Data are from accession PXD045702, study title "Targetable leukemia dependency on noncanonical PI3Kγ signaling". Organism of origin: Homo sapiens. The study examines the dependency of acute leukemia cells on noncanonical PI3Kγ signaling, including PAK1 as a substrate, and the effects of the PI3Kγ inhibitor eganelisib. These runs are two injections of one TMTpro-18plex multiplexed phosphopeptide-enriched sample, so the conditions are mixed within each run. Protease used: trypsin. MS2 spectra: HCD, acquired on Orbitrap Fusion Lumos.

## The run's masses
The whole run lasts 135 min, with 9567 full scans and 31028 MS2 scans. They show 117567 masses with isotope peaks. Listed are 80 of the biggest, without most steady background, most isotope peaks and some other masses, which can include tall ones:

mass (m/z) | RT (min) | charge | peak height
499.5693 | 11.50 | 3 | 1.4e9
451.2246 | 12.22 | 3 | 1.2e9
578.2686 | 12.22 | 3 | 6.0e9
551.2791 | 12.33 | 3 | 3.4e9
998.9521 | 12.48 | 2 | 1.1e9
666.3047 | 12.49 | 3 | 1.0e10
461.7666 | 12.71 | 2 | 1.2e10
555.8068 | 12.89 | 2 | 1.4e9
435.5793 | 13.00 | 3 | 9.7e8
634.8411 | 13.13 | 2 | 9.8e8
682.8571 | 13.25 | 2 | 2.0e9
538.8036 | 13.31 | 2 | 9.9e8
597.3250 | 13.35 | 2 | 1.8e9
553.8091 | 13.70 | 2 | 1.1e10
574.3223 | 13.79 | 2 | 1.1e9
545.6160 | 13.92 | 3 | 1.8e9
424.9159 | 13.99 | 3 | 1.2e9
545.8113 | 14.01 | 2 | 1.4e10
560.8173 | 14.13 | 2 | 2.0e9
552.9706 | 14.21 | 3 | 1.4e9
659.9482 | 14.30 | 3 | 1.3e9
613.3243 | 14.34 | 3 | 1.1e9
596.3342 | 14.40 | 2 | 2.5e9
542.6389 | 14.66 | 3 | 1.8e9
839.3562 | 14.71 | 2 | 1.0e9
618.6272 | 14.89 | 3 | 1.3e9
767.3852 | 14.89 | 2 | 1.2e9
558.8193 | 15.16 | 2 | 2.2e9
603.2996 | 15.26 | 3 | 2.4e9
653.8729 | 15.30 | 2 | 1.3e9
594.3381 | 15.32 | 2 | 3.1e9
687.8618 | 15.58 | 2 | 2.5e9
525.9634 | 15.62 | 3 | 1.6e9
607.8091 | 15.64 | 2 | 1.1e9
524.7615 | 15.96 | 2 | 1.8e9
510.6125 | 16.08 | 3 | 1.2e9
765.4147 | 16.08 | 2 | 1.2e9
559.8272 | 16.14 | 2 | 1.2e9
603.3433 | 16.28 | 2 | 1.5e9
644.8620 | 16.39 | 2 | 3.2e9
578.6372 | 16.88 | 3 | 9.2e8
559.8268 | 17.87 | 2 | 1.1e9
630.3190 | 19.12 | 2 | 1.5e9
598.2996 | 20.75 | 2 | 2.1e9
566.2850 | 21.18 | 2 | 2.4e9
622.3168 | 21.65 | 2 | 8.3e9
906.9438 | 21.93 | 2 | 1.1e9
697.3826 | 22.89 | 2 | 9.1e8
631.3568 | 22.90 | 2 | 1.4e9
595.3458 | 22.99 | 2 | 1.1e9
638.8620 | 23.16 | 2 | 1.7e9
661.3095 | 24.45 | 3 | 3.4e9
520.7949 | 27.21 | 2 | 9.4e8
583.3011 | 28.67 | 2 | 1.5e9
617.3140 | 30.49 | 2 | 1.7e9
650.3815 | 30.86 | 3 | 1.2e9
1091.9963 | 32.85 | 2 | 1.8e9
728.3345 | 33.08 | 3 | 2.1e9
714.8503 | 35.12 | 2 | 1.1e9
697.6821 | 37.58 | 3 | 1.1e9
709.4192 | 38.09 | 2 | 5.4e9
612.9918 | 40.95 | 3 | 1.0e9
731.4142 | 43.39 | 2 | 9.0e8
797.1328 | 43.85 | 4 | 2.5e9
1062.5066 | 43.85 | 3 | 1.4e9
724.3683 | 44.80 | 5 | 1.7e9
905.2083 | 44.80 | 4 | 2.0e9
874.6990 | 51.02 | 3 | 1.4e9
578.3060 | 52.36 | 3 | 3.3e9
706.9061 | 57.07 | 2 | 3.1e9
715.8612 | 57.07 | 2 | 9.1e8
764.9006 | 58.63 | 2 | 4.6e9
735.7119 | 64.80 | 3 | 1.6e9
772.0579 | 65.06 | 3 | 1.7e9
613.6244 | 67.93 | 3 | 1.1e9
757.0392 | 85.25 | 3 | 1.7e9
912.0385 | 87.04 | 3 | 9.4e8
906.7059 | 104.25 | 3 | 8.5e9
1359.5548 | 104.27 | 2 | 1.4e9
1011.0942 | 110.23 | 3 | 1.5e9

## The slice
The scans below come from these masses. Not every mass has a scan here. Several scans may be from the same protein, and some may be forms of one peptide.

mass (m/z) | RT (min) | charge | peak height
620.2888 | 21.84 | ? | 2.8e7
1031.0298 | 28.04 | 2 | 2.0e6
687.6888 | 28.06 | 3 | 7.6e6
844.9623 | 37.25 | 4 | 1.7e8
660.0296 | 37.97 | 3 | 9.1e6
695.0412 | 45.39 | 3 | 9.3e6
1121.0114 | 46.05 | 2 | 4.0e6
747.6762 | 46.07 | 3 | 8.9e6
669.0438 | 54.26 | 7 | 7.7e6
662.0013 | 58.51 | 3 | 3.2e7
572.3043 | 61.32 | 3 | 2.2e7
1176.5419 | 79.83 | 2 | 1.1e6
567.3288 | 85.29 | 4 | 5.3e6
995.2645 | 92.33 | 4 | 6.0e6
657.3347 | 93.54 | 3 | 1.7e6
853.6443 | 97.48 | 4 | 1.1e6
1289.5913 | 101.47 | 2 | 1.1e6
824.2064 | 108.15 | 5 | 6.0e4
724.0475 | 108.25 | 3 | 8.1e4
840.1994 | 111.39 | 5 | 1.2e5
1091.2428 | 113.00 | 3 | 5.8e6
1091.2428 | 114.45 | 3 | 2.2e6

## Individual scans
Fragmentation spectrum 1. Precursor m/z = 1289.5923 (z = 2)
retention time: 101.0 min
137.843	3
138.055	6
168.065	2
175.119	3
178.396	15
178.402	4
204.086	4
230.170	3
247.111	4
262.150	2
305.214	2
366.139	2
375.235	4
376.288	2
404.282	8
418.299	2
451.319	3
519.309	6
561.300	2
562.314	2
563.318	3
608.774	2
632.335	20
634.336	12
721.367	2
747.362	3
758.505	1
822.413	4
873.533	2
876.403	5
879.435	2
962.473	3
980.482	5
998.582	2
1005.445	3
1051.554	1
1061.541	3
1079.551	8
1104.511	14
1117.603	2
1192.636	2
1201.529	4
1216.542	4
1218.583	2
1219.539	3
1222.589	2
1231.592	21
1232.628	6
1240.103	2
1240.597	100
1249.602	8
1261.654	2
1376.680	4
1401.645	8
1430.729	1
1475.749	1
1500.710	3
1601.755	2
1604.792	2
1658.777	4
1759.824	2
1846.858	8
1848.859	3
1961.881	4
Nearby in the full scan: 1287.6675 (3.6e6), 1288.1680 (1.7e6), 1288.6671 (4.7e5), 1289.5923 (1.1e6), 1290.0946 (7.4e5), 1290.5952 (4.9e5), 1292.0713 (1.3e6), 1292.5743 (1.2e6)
Sequence: (+304.21)-VDDSTGTVIS(+79.97)DVEEDAGELSR (confidence 99%)
Source protein: Afadin- and alpha-actinin-binding protein (SSX2IP, Q9Y2D8)
Peaks accounted for: 175.119 y1+ | 262.150 y2+ | 375.235 y3+ | 561.300 y5+ | 632.335 y6+ | 747.362 y7+ | 876.403 y8+ | 1005.445 y9+ | 1104.511 y10+ | 1219.539 y11+ | 404.282 b1+ | 519.309 b2+ | 634.336 b3+ | 721.367 b4+ | 822.413 b5+ | 879.435 b6+ | 980.482 b7+ | 1079.551 b8+ | 1192.636 b9+ | 1201.529 y11-H2O+ | 1401.645 y13-H3PO4+ | 1500.710 y14-H3PO4+ | 1601.755 y15-H3PO4+ | 1658.777 y16-H3PO4+ | 1759.824 y17-H3PO4+ | 1846.858 y18-H3PO4+ | 1961.881 y19-H3PO4+ | 962.473 b7-H2O+ | 1061.541 b8-H2O+ | 1261.654 b10-H3PO4+ | 1376.680 b11-H3PO4+ | 1475.749 b12-H3PO4+ | 1604.792 b13-H3PO4+ | 1848.859 b15-H3PO4+ | 376.288 a1+ | 1051.554 a8+ | 1240.597 prec-H3PO4++ | 305.214 whole tag

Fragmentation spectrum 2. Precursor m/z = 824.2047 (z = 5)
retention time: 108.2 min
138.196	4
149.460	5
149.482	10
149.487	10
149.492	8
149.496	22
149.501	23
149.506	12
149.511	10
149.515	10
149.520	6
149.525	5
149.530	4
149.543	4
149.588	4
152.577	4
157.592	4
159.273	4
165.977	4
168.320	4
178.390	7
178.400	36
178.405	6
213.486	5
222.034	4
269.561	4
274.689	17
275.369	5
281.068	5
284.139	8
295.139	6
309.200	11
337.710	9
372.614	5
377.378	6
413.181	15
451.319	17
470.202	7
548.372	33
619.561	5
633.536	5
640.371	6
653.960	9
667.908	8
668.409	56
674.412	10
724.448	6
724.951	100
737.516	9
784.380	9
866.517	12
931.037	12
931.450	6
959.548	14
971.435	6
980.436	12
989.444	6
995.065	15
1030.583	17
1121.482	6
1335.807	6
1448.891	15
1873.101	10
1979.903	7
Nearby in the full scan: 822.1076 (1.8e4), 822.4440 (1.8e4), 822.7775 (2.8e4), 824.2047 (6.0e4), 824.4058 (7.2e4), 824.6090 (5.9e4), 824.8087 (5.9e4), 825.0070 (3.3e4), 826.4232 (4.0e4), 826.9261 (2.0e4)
Sequence: (+304.21)-K(+304.21)PSLVSDLPWEGAAPQS(+79.97)PSFSGSEDSGS(+79.97)PK(+304.21) (confidence 65%); else (+304.21)-K(+304.21)PSLVSDLPWEGAAPQSPSFSGSEDS(+79.97)GS(+79.97)PK(+304.21) (confidence 10%); else another sequence or form (confidence 25%)
Same sequence; the site is what is uncertain.
Source protein: Beta-2-syntrophin (SNTB2, Q13425), if the peptide is right
Peaks accounted for (top candidate): 451.319 y1+ | 548.372 y2+ | 274.689 y2++ | 737.516 b1+ | 1335.807 b7+ | 668.409 b7++ | 1448.891 b8+ | 724.951 b8++ | 866.517 b10++ | 931.037 b11++ | 959.548 b12++ | 995.065 b13++ | 1030.583 b14++ | 309.200 y3-H3PO4++ | 674.412 y4-H3PO4+ | 337.710 y4-H3PO4++ | 784.380 y13-H3PO4++ | 980.436 y16-H3PO4++ | 284.139 int PW | 413.181 int PWE | 470.202 int PWEG

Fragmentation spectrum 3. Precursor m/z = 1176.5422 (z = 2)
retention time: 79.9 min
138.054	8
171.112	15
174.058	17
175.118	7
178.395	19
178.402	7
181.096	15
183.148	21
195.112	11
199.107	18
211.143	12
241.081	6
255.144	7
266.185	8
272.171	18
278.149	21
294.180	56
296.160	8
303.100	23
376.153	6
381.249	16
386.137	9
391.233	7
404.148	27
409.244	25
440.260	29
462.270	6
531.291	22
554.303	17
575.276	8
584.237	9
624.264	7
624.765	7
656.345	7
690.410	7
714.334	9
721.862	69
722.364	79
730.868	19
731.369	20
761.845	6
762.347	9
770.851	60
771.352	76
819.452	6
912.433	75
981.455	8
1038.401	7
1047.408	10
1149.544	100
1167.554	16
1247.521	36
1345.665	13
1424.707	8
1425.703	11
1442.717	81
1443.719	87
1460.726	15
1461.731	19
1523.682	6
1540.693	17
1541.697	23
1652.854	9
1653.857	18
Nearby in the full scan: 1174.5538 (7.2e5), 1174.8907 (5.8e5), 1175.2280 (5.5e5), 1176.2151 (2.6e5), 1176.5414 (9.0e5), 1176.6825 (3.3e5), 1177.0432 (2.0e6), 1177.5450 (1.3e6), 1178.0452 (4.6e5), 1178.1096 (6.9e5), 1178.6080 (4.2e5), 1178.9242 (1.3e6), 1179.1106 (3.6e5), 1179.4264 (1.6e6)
Sequence: (+42.01)-METPTPLPPVPAS(+79.97)PTC(+57.02)NPAPR (confidence 99%)
Source protein: Zinc finger and BTB domain-containing protein 9 (ZBTB9, Q96C00)
Peaks accounted for: 175.118 y1+ | 272.171 y2+ | 440.260 y4+ | 554.303 y5+ | 714.334 y6+ | 912.433 y8+ | 1247.521 y11+ | 624.264 y11++ | 1540.693 y14+ | 770.851 y14++ | 174.058 b1+ | 303.100 b2+ | 404.148 b3+ | 255.144 y2-NH3+ | 981.455 y9-H3PO4+ | 1149.544 y11-H3PO4+ | 575.276 y11-H3PO4++ | 1345.665 y13-H3PO4+ | 1442.717 y14-H3PO4+ | 721.862 y14-H3PO4++ | 761.845 y14-H2O++ | 1652.854 y16-H3PO4+ | 386.137 b3-H2O+ | 584.237 b5-H2O+ | 376.153 a3+ | 171.112 int TP-CO | 181.096 int TP-H2O | 183.148 int PL-CO | 195.112 int PP | 199.107 int TP | 211.143 int PL | 278.149 int PTP-H2O | 294.180 int PPV | 296.160 int PTP | 391.233 int PPVP | 409.244 int PTPL | 462.270 int PPVPA | 624.765 y11++ isotope | 722.364 y14-H3PO4++ isotope | 762.347 y14-H2O++ isotope | 771.352 y14++ isotope | 1443.719 y14-H3PO4+ isotope | 1541.697 y14+ isotope

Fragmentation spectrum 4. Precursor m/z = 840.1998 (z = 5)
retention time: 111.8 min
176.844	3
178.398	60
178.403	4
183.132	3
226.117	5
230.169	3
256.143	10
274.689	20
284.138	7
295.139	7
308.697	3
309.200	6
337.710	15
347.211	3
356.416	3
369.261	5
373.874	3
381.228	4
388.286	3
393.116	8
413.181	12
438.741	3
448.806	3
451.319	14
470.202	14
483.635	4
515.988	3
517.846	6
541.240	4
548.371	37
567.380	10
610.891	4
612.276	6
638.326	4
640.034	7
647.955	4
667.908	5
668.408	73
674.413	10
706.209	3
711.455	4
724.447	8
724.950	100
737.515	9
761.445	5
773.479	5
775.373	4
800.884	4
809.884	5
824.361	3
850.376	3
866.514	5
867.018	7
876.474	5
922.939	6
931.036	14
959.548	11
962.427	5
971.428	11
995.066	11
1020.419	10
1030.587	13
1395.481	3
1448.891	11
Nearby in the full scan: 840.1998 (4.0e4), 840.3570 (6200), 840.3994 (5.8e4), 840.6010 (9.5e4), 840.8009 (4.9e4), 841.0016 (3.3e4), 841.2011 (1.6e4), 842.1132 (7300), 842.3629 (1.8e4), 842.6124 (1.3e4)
Sequence: (+304.21)-K(+304.21)PSLVSDLPWEGAAPQS(+79.97)PSFS(+79.97)GSEDSGS(+79.97)PK(+304.21) (confidence 35%); else (+304.21)-K(+304.21)PSLVSDLPWEGAAPQS(+79.97)PSFSGS(+79.97)EDSGS(+79.97)PK(+304.21) (confidence 30%); else (+304.21)-K(+304.21)PSLVSDLPWEGAAPQS(+79.97)PS(+79.97)FSGSEDSGS(+79.97)PK(+304.21) (confidence 25%)
Same sequence; the site is what is uncertain.
Source protein: Beta-2-syntrophin (SNTB2, Q13425)
Peaks accounted for (top candidate): 451.319 y1+ | 548.371 y2+ | 274.689 y2++ | 737.515 b1+ | 369.261 b1++ | 517.846 b4++ | 567.380 b5++ | 610.891 b6++ | 668.408 b7++ | 1448.891 b8+ | 724.950 b8++ | 773.479 b9++ | 866.514 b10++ | 931.036 b11++ | 959.548 b12++ | 995.066 b13++ | 1030.587 b14++ | 309.200 y3-H3PO4++ | 674.413 y4-H3PO4+ | 337.710 y4-H3PO4++ | 761.445 y5-H3PO4+ | 381.228 y5-H3PO4++ | 876.474 y6-H3PO4+ | 438.741 y6-H3PO4++ | 824.361 y13-H3PO4++ | 1020.419 y16-H3PO4++ | 226.117 int PQ | 256.143 int PW-CO | 284.138 int PW | 393.116 int PQS(+79.97) | 413.181 int PWE | 470.202 int PWEG | 541.240 int PWEGA | 612.276 int PWEGAA | 867.018 b10++ isotope

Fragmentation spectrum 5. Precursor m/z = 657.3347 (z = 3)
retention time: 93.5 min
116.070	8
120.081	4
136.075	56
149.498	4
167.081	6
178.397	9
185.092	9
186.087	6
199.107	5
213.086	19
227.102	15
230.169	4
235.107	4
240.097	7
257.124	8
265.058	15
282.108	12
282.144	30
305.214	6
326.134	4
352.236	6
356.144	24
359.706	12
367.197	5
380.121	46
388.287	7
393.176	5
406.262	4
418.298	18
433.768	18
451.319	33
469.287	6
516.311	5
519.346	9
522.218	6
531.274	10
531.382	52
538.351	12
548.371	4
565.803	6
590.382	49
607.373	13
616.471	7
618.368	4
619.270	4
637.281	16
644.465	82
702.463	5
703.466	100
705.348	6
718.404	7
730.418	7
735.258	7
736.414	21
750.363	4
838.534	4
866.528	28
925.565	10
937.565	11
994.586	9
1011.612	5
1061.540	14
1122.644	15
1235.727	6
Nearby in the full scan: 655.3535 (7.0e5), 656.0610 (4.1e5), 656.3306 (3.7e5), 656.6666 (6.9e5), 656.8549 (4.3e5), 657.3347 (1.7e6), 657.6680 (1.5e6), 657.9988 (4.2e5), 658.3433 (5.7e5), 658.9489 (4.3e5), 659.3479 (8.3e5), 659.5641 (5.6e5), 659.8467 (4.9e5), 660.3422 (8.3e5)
Sequence: (+304.21)-TLALYAGQLPEEPS(+79.97)P (confidence 99%)
Source protein: Tyrosine-protein phosphatase non-receptor type 7 (PTPN7, P35236)
Peaks accounted for: 116.070 y1+ | 380.121 y3+ | 735.258 y6+ | 406.262 b1+ | 519.346 b2+ | 590.382 b3+ | 703.466 b4+ | 866.528 b5+ | 937.565 b6+ | 994.586 b7+ | 1122.644 b8+ | 1235.727 b9+ | 185.092 y2-H3PO4+ | 265.058 y2-H2O+ | 282.144 y3-H3PO4+ | 637.281 y6-H3PO4+ | 750.363 y7-H3PO4+ | 838.534 a5+ | 186.087 int GQ | 199.107 int PE-CO | 227.102 int PE | 235.107 int YA | 257.124 int AGQ | 356.144 int PEE | 136.075 imm(Y) | 305.214 whole tag

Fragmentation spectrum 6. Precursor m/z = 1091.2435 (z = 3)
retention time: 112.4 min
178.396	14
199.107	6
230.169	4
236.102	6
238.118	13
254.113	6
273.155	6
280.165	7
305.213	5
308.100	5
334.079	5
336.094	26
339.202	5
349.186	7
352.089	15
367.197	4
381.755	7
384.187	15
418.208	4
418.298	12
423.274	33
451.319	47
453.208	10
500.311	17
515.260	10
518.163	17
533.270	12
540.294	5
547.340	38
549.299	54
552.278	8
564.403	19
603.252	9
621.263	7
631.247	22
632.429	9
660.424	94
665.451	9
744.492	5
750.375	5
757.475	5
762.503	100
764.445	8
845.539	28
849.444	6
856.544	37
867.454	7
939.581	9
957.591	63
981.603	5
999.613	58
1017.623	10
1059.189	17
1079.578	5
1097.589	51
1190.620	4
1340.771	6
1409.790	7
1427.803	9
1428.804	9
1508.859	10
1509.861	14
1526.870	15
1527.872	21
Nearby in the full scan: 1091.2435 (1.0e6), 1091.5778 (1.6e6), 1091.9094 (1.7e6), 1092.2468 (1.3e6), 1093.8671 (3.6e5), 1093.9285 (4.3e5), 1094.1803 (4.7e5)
Sequence: (+304.21)-IEIPVTPTGQSVPSS(+79.97)PSIPGT(+79.97)PTLK(+304.21) (confidence 55%); else (+304.21)-IEIPVTPTGQSVPSSPS(+79.97)IPGT(+79.97)PTLK(+304.21) (confidence 25%); else (+304.21)-IEIPVTPTGQSVPS(+79.97)SPSIPGT(+79.97)PTLK(+304.21) (confidence 15%)
Same sequence; the site is what is uncertain.
Source protein: mRNA (2'-O-methyladenosine-N(6)-)-methyltransferase (PCIF1, Q9H4Z3)
Peaks accounted for (top candidate): 451.319 y1+ | 564.403 y2+ | 665.451 y3+ | 762.503 y4+ | 381.755 y4++ | 1097.589 y7+ | 549.299 y7++ | 418.298 b1+ | 547.340 b2+ | 660.424 b3+ | 757.475 b4+ | 856.544 b5+ | 957.591 b6+ | 1340.771 b10+ | 1427.803 b11+ | 1526.870 b12+ | 744.492 y4-H2O+ | 845.539 y5-H3PO4+ | 423.274 y5-H3PO4++ | 999.613 y7-H3PO4+ | 1079.578 y7-H2O+ | 500.311 y7-H3PO4++ | 540.294 y7-H2O++ | 939.581 b6-H2O+ | 1409.790 b11-H2O+ | 1508.859 b12-H2O+ | 632.429 a3+ | 199.107 int TP | 334.079 int PSS(+79.97)-H2O | 336.094 int PGT(+79.97) | 352.089 int PSS(+79.97) | 384.187 int PTGQ | 305.213 whole tag | 1428.804 b11+ isotope | 1509.861 b12-H2O+ isotope | 1527.872 b12+ isotope

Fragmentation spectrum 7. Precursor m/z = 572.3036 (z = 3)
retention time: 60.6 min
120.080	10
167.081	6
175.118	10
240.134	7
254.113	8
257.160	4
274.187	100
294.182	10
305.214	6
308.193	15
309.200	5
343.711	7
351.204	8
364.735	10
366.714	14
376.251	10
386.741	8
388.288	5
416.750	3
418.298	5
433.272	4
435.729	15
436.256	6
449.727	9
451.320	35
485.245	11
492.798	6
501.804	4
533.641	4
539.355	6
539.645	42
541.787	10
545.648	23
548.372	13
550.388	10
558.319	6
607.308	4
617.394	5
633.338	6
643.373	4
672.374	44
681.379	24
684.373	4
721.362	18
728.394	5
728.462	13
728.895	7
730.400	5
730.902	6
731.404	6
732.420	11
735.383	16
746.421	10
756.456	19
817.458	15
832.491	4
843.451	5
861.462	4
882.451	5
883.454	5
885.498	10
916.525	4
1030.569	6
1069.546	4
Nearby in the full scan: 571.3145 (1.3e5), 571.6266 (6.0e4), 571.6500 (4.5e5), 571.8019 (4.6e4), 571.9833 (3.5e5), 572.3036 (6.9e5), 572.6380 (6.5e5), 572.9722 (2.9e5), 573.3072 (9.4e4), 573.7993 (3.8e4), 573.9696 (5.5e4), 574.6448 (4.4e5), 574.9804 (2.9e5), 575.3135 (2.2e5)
Sequence: (+304.21)-RGS(+79.97)NVALMLDVR (confidence 99%)
Source protein: Tyrosine-protein phosphatase non-receptor type 7 (PTPN7, P35236)
Peaks accounted for: 175.118 y1+ | 274.187 y2+ | 633.338 y5+ | 746.421 y6+ | 817.458 y7+ | 916.525 y8+ | 1030.569 y9+ | 449.727 b5++ | 485.245 b6++ | 541.787 b7++ | 607.308 b8++ | 721.362 b10++ | 257.160 y2-NH3+ | 294.182 b3-H3PO4++ | 351.204 b4-H3PO4++ | 436.256 b6-H3PO4++ | 492.798 b7-H3PO4++ | 558.319 b8-H3PO4++ | 672.374 b10-H3PO4++ | 539.645 prec-H3PO4+++ | 305.214 whole tag

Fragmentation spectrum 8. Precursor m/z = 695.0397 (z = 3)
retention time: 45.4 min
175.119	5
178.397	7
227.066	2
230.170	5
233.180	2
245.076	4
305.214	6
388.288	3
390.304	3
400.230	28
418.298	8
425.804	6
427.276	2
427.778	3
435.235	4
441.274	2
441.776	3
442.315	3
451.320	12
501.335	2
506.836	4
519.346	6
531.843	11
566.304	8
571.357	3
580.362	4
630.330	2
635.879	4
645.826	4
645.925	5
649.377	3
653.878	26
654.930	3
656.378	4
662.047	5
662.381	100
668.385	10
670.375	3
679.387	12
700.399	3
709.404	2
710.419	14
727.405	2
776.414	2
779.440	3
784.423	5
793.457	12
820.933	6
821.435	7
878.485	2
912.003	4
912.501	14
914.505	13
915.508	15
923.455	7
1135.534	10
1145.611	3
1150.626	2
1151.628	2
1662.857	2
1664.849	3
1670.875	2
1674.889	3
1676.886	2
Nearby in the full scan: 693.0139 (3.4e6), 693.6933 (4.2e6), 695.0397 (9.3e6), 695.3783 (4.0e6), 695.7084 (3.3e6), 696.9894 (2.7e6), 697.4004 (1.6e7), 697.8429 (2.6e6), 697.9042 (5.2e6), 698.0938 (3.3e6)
Sequence: (+304.21)-IK(+304.21)PDEDLPS(+79.97)PGAR (confidence 99%)
Source protein: Transcriptional activator GLI3 (GLI3, P10071)
Peaks accounted for: 175.119 y1+ | 400.230 y4+ | 418.298 b1+ | 425.804 b2++ | 531.843 b4++ | 653.878 b6++ | 710.419 b7++ | 566.304 y6-H3PO4+ | 679.387 y7-H3PO4+ | 923.455 y9-H3PO4+ | 1135.534 y11-H3PO4+ | 784.423 y12-H3PO4++ | 793.457 b9-H3PO4++ | 390.304 a1+ | 662.381 prec-H3PO4+++ | 227.066 int DE-H2O | 245.076 int DE | 305.214 whole tag

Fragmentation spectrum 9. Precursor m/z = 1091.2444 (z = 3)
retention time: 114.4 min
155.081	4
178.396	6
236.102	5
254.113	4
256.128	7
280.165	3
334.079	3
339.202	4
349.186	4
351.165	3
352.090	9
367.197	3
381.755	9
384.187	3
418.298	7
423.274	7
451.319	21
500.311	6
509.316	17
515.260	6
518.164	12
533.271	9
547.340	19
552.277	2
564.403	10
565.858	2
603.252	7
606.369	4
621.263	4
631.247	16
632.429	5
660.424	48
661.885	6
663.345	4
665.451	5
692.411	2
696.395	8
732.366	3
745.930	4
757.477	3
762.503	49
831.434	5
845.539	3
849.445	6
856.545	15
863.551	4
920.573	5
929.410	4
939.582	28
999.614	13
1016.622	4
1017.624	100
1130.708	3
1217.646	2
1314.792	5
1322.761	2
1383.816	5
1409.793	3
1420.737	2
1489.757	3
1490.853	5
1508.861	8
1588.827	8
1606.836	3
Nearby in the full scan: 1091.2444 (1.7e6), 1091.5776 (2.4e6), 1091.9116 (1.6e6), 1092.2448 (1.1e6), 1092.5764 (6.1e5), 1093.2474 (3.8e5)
Sequence: (+304.21)-IEIPVT(+79.97)PTGQSVPSS(+79.97)PSIPGTPTLK(+304.21) (confidence 95%)
Source protein: mRNA (2'-O-methyladenosine-N(6)-)-methyltransferase (PCIF1, Q9H4Z3)
Peaks accounted for: 451.319 y1+ | 564.403 y2+ | 665.451 y3+ | 762.503 y4+ | 381.755 y4++ | 863.551 y5+ | 920.573 y6+ | 1017.624 y7+ | 509.316 y7++ | 1130.708 y8+ | 565.858 y8++ | 1314.792 y10+ | 418.298 b1+ | 547.340 b2+ | 660.424 b3+ | 757.477 b4+ | 856.545 b5+ | 1420.737 b10+ | 1606.836 b12+ | 845.539 y5-H2O+ | 423.274 y5-H2O++ | 999.614 y7-H2O+ | 500.311 y7-H2O++ | 1383.816 y11-H3PO4+ | 692.411 y11-H3PO4++ | 939.582 b6-H3PO4+ | 1217.646 b8-H2O+ | 1322.761 b10-H3PO4+ | 1409.793 b11-H3PO4+ | 1489.757 b11-H2O+ | 1508.861 b12-H3PO4+ | 1588.827 b12-H2O+ | 632.429 a3+ | 155.081 int PG | 256.128 int PTG | 334.079 int PSS(+79.97)-H2O | 352.090 int PSS(+79.97) | 384.187 int PTGQ

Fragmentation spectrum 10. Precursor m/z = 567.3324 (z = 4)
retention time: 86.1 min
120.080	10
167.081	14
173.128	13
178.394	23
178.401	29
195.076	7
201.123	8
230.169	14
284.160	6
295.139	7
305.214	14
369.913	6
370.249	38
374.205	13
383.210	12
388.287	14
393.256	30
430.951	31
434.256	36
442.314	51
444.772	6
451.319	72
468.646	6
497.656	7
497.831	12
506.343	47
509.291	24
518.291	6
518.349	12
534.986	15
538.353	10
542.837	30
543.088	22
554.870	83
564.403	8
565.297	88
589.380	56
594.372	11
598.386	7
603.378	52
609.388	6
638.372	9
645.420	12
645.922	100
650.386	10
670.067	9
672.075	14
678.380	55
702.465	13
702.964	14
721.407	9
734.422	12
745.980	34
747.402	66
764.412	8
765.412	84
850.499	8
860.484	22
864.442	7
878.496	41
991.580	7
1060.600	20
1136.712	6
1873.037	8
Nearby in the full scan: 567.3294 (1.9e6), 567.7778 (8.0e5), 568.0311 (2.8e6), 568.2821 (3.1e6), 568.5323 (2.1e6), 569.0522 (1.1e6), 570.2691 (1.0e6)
Sequence: (+304.21)-EMISLLS(+79.97)PQK(+304.21)K(+304.21) (confidence 99%)
Source protein: Afadin- and alpha-actinin-binding protein (SSX2IP, Q9Y2D8)
Peaks accounted for: 451.319 y1+ | 442.314 y2++ | 506.343 y3++ | 554.870 y4++ | 370.249 y4+++ | 638.372 y5++ | 434.256 b1+ | 565.297 b2+ | 678.380 b3+ | 765.412 b4+ | 878.496 b5+ | 991.580 b6+ | 497.831 y3-NH3++ | 589.380 y5-H3PO4++ | 645.922 y6-H3PO4++ | 702.465 y7-H3PO4++ | 745.980 y8-H3PO4++ | 747.402 b4-H2O+ | 860.484 b5-H2O+ | 1060.600 b7-H3PO4+ | 650.386 a3+ | 850.499 a5+ | 542.837 prec-H3PO4++++ | 173.128 int IS-CO | 201.123 int IS | 305.214 whole tag | 543.088 prec-H3PO4++++ isotope | 702.964 y7-H3PO4++ isotope

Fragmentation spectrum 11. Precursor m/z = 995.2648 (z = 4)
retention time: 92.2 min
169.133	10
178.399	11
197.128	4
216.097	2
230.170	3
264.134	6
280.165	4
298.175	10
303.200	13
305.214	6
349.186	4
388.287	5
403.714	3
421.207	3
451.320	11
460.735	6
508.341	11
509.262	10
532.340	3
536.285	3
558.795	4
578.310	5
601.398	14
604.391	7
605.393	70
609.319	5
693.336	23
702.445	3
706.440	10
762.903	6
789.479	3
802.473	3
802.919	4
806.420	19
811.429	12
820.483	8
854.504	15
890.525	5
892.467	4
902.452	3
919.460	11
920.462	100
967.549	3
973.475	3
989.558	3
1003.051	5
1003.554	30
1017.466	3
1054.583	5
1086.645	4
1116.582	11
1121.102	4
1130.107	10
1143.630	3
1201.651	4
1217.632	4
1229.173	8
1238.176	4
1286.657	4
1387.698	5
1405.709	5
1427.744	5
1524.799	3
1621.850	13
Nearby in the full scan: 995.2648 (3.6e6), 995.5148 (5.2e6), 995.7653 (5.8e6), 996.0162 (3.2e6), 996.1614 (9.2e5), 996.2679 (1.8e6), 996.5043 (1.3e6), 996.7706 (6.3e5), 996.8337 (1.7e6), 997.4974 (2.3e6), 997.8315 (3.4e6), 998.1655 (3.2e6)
Sequence: (+304.21)-GTDDLNPVTSTPAK(+304.21)PSS(+79.97)PPPEFSFNTPGK(+304.21) (confidence 75%); else (+304.21)-GTDDLNPVTSTPAK(+304.21)PS(+79.97)SPPPEFSFNTPGK(+304.21) (confidence 20%)
Same sequence; the site is what is uncertain.
Source protein: Zinc transporter 6 (SLC30A6, Q6NXT4)
Peaks accounted for (top candidate): 451.320 y1+ | 508.341 y2+ | 605.393 y3+ | 303.200 y3++ | 706.440 y4+ | 820.483 y5+ | 967.549 y6+ | 1054.583 y7+ | 1201.651 y8+ | 1427.744 y10+ | 1524.799 y11+ | 762.903 y11++ | 1621.850 y12+ | 811.429 y12++ | 578.310 b3+ | 693.336 b4+ | 806.420 b5+ | 920.462 b6+ | 1116.582 b8+ | 1217.632 b9+ | 1405.709 b11+ | 1003.554 b14++ | 802.473 y5-H2O+ | 802.919 y12-NH3++ | 1238.176 y18-H3PO4++ | 902.452 b6-H2O+ | 1286.657 b10-H2O+ | 1387.698 b11-H2O+ | 1130.107 b17-H3PO4++ | 892.467 a6+ | 169.133 int PV-CO | 197.128 int PV | 216.097 int NT | 280.165 int PVT-H2O | 298.175 int PVT | 421.207 int PPPE | 601.398 int PAK(+304.21) | 702.445 int TPAK(+304.21) | 305.214 whole tag

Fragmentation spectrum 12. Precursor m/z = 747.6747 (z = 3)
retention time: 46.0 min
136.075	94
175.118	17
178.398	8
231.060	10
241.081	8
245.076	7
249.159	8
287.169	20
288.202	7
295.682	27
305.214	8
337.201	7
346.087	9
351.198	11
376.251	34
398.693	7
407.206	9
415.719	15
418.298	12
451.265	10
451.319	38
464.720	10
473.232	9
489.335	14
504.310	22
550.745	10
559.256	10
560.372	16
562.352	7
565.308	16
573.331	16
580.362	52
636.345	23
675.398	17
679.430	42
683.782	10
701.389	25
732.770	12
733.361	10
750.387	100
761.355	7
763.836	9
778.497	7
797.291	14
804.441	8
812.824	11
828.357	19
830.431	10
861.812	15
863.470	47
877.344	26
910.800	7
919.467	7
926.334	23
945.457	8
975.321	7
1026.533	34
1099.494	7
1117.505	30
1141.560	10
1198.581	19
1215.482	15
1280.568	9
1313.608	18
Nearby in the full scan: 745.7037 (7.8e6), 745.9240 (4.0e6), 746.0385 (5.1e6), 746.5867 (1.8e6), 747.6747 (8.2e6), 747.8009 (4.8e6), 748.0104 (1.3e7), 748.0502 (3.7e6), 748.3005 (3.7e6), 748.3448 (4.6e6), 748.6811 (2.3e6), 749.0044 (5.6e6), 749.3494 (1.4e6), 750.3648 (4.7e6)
Sequence: (+304.21)-AQS(+79.97)QEDGDYINANYIR (confidence 99%)
Source protein: Tyrosine-protein phosphatase non-receptor type 7 (PTPN7, P35236)
Peaks accounted for: 175.118 y1+ | 288.202 y2+ | 451.265 y3+ | 565.308 y4+ | 636.345 y5+ | 750.387 y6+ | 863.470 y7+ | 1026.533 y8+ | 1141.560 y9+ | 1198.581 y10+ | 1313.608 y11+ | 376.251 b1+ | 504.310 b2+ | 1215.482 b8+ | 733.361 y6-NH3+ | 573.331 b3-H3PO4+ | 701.389 b4-H3PO4+ | 830.431 b5-H3PO4+ | 945.457 b6-H3PO4+ | 1117.505 b8-H3PO4+ | 1280.568 b9-H3PO4+ | 245.076 int ED | 136.075 imm(Y) | 305.214 whole tag

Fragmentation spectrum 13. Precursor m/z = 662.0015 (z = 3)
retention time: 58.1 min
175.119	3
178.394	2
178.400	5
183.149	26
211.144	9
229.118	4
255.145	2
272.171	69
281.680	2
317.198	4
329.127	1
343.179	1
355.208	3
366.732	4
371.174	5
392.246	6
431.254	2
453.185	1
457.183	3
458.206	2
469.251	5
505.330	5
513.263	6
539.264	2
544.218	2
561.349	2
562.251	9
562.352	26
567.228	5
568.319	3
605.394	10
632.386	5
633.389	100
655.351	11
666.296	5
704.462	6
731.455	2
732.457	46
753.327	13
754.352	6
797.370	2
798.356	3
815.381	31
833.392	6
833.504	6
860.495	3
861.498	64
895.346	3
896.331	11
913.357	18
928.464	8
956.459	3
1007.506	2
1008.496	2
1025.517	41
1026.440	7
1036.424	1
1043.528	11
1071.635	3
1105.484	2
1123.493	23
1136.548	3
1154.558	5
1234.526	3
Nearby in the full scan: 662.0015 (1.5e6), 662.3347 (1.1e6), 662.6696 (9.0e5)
Sequence: (+304.21)-SLGAVEPIC(+57.02)SVNT(+79.97)PR (confidence 99%)
Source protein: Tyrosine-protein phosphatase non-receptor type 7 (PTPN7, P35236)
Peaks accounted for: 175.119 y1+ | 272.171 y2+ | 453.185 y3+ | 567.228 y4+ | 666.296 y5+ | 753.327 y6+ | 913.357 y7+ | 457.183 y7++ | 1026.440 y8+ | 1123.493 y9+ | 562.251 y9++ | 392.246 b1+ | 505.330 b2+ | 562.352 b3+ | 633.389 b4+ | 732.457 b5+ | 861.498 b6+ | 1071.635 b8+ | 255.145 y2-NH3+ | 355.208 y3-H3PO4+ | 469.251 y4-H3PO4+ | 568.319 y5-H3PO4+ | 655.351 y6-H3PO4+ | 815.381 y7-H3PO4+ | 895.346 y7-H2O+ | 896.331 y7-NH3+ | 928.464 y8-H3PO4+ | 1025.517 y9-H3PO4+ | 1105.484 y9-H2O+ | 513.263 y9-H3PO4++ | 1154.558 y10-H3PO4+ | 1234.526 y10-H2O+ | 605.394 a4+ | 704.462 a5+ | 833.504 a6+ | 183.149 int PI-CO | 211.144 int PI | 229.118 int VE | 371.174 int PIC(+57.02) | 458.206 int PIC(+57.02)S

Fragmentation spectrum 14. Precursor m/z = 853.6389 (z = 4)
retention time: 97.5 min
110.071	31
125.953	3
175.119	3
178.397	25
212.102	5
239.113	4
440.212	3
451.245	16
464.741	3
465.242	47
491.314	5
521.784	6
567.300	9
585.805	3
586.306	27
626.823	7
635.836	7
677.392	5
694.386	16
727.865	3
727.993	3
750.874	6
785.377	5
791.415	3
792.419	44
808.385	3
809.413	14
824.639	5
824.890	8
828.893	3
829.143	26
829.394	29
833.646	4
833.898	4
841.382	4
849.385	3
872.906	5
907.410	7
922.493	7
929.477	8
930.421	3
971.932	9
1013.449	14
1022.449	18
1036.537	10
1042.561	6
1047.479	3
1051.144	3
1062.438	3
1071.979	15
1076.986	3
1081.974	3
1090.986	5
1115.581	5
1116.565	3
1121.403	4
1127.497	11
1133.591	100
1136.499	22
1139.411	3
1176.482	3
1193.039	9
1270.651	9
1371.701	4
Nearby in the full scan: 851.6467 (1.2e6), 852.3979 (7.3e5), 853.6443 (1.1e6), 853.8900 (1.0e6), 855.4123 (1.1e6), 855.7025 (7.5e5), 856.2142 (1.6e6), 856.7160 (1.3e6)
Sequence: (+304.21)-SVWDHIEVS(+79.97)DDEDETHPNIDTASLFR (confidence 99%)
Source protein: Hsp90 co-chaperone Cdc37 (CDC37, Q16543)
Peaks accounted for: 175.119 y1+ | 694.386 y6+ | 809.413 y7+ | 922.493 y8+ | 1036.537 y9+ | 1133.591 y10+ | 567.300 y10++ | 1371.701 y12+ | 750.874 y13++ | 808.385 y14++ | 872.906 y15++ | 930.421 y16++ | 491.314 b2+ | 677.392 b3+ | 792.419 b4+ | 929.477 b5+ | 465.242 b5++ | 1042.561 b6+ | 521.784 b6++ | 586.306 b7++ | 635.836 b8++ | 1115.581 y10-H2O+ | 1116.565 y10-NH3+ | 626.823 y11-H2O++ | 1071.979 y19-H3PO4++ | 1136.499 y20-H3PO4++ | 1176.482 y20-H2O++ | 1193.039 y21-H3PO4++ | 727.865 b10-H3PO4++ | 785.377 b11-H3PO4++ | 907.410 b13-H3PO4++ | 971.932 b14-H3PO4++ | 1022.449 b15-H3PO4++ | 1062.438 b15-H2O++ | 1090.986 b16-H3PO4++ | 829.143 prec-H3PO4++++ | 849.385 prec-NH3++++ | 212.102 int PN | 239.113 int TH | 440.212 int PNID | 110.071 imm(H) | 829.394 prec-H3PO4++++ isotope

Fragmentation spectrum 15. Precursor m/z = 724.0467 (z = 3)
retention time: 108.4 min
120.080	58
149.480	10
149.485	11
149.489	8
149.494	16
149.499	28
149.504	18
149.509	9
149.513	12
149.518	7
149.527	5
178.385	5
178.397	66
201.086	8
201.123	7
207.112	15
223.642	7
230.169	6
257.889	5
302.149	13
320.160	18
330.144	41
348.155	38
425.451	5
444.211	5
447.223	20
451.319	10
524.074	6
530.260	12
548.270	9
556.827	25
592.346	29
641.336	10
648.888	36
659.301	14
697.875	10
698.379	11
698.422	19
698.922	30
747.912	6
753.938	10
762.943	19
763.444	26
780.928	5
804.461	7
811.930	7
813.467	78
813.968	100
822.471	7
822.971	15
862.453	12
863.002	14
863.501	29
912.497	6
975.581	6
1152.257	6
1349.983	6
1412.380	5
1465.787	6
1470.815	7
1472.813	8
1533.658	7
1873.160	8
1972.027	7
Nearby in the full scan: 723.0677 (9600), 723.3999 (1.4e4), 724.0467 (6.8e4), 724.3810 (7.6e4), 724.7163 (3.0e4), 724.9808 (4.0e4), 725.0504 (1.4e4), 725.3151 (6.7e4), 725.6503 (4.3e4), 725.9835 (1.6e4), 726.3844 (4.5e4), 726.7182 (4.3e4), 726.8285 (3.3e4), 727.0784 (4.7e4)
Sequence: (+42.01)-ASFVTEVLAHS(+79.97)GRLEK(+304.21) (confidence 99%)
Source protein: Centromere/kinetochore protein zw10 homolog (ZW10, O43264)
Peaks accounted for: 451.319 y1+ | 641.336 y8++ | 697.875 y9++ | 811.930 y11++ | 862.453 y12++ | 201.086 b2+ | 348.155 b3+ | 447.223 b4+ | 548.270 b5+ | 975.581 y6-H3PO4+ | 556.827 y7-H3PO4++ | 592.346 y8-H3PO4++ | 648.888 y9-H3PO4++ | 698.422 y10-H3PO4++ | 762.943 y11-H3PO4++ | 813.467 y12-H3PO4++ | 863.002 y13-H3PO4++ | 330.144 b3-H2O+ | 530.260 b5-H2O+ | 659.301 b6-H2O+ | 320.160 a3+ | 201.123 int VT | 120.080 imm(F) | 698.379 y9++ isotope | 698.922 y10-H3PO4++ isotope | 763.444 y11-H3PO4++ isotope | 813.968 y12-H3PO4++ isotope | 863.501 y13-H3PO4++ isotope

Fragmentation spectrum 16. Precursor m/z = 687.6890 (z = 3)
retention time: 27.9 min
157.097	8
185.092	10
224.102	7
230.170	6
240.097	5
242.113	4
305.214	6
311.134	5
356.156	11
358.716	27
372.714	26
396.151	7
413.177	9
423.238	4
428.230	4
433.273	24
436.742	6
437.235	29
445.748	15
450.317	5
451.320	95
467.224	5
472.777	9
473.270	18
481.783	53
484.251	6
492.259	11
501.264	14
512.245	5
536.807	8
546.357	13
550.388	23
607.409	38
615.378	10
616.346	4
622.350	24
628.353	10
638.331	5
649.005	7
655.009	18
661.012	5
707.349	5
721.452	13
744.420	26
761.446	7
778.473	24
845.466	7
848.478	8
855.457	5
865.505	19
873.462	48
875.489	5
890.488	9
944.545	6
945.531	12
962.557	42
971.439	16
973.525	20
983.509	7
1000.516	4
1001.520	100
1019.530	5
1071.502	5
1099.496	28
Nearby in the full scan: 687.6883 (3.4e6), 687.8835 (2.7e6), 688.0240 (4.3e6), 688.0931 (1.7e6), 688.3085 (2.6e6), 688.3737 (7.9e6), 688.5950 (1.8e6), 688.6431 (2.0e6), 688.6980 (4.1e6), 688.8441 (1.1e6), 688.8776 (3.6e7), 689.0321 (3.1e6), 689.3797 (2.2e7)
Sequence: (+304.21)-QLS(+79.97)EEQPSGNGVK(+304.21) (confidence 99%)
Source protein: mRNA (2'-O-methyladenosine-N(6)-)-methyltransferase (PCIF1, Q9H4Z3)
Peaks accounted for: 451.320 y1+ | 550.388 y2+ | 607.409 y3+ | 721.452 y4+ | 778.473 y5+ | 865.505 y6+ | 962.557 y7+ | 481.783 y7++ | 433.273 b1+ | 546.357 b2+ | 971.439 b5+ | 1099.496 b6+ | 761.446 y5-NH3+ | 848.478 y6-NH3+ | 944.545 y7-H2O+ | 945.531 y7-NH3+ | 472.777 y7-H2O++ | 473.270 y7-NH3++ | 536.807 y8-H2O++ | 615.378 b3-H3PO4+ | 744.420 b4-H3PO4+ | 873.462 b5-H3PO4+ | 1001.520 b6-H3PO4+ | 1071.502 a6+ | 157.097 int GV | 185.092 int PS | 224.102 int PSG-H2O | 242.113 int PSG | 356.156 int PSGN | 413.177 int PSGNG | 512.245 int PSGNGV | 305.214 whole tag

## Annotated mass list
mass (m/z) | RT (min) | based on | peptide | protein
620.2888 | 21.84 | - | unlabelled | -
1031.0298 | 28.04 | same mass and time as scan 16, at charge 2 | (+304.21)-QLS(+79.97)EEQPSGNGVK(+304.21) | PCIF1
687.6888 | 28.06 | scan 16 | (+304.21)-QLS(+79.97)EEQPSGNGVK(+304.21) | PCIF1
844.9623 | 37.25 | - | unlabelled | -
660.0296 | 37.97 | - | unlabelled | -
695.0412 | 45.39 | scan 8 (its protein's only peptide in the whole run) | (+304.21)-IK(+304.21)PDEDLPS(+79.97)PGAR | GLI3 (rests on one peptide)
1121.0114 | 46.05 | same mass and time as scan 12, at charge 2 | (+304.21)-AQS(+79.97)QEDGDYINANYIR | PTPN7
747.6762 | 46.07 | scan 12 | (+304.21)-AQS(+79.97)QEDGDYINANYIR | PTPN7
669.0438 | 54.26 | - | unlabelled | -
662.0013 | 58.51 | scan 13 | (+304.21)-SLGAVEPIC(+57.02)SVNT(+79.97)PR | PTPN7
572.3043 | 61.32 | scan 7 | (+304.21)-RGS(+79.97)NVALMLDVR | PTPN7
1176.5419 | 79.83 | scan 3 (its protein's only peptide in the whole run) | (+42.01)-METPTPLPPVPAS(+79.97)PTC(+57.02)NPAPR | ZBTB9 (rests on one peptide)
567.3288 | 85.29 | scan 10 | (+304.21)-EMISLLS(+79.97)PQK(+304.21)K(+304.21) | SSX2IP
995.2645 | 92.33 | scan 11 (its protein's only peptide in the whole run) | (+304.21)-GTDDLNPVTSTPAK(+304.21)PSS(+79.97)PPPEFSFNTPGK(+304.21) (site uncertain) | SLC30A6 (rests on one peptide)
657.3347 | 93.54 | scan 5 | (+304.21)-TLALYAGQLPEEPS(+79.97)P | PTPN7
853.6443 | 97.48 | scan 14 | (+304.21)-SVWDHIEVS(+79.97)DDEDETHPNIDTASLFR | CDC37
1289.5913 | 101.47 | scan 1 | (+304.21)-VDDSTGTVIS(+79.97)DVEEDAGELSR | SSX2IP
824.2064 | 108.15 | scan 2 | (+304.21)-K(+304.21)PSLVSDLPWEGAAPQS(+79.97)PSFSGSEDSGS(+79.97)PK(+304.21) (uncertain) | SNTB2, if the peptide is right
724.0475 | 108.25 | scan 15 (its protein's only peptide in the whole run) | (+42.01)-ASFVTEVLAHS(+79.97)GRLEK(+304.21) | ZW10 (rests on one peptide)
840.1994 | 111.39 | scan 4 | (+304.21)-K(+304.21)PSLVSDLPWEGAAPQS(+79.97)PSFS(+79.97)GSEDSGS(+79.97)PK(+304.21) (site uncertain) | SNTB2
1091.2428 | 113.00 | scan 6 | (+304.21)-IEIPVTPTGQSVPSS(+79.97)PSIPGT(+79.97)PTLK(+304.21) (site uncertain) | PCIF1
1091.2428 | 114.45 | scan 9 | (+304.21)-IEIPVT(+79.97)PTGQSVPSS(+79.97)PSIPGTPTLK(+304.21) | PCIF1

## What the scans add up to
- Scans 1 and 10: 2 peptides of Afadin- and alpha-actinin-binding protein (SSX2IP, Q9Y2D8). These scans cover residues 287-297 and 303-323 of its 614 residues.
- Scans 5, 7, 12 and 13: 4 peptides of Tyrosine-protein phosphatase non-receptor type 7 (PTPN7, P35236). These scans cover residues 42-68, 141-156 and 346-360 of its 360 residues.
- Scans 6, 9 and 16: 2 peptides of mRNA (2'-O-methyladenosine-N(6)-)-methyltransferase (PCIF1, Q9H4Z3). These scans cover residues 114-126 and 130-154 of its 704 residues.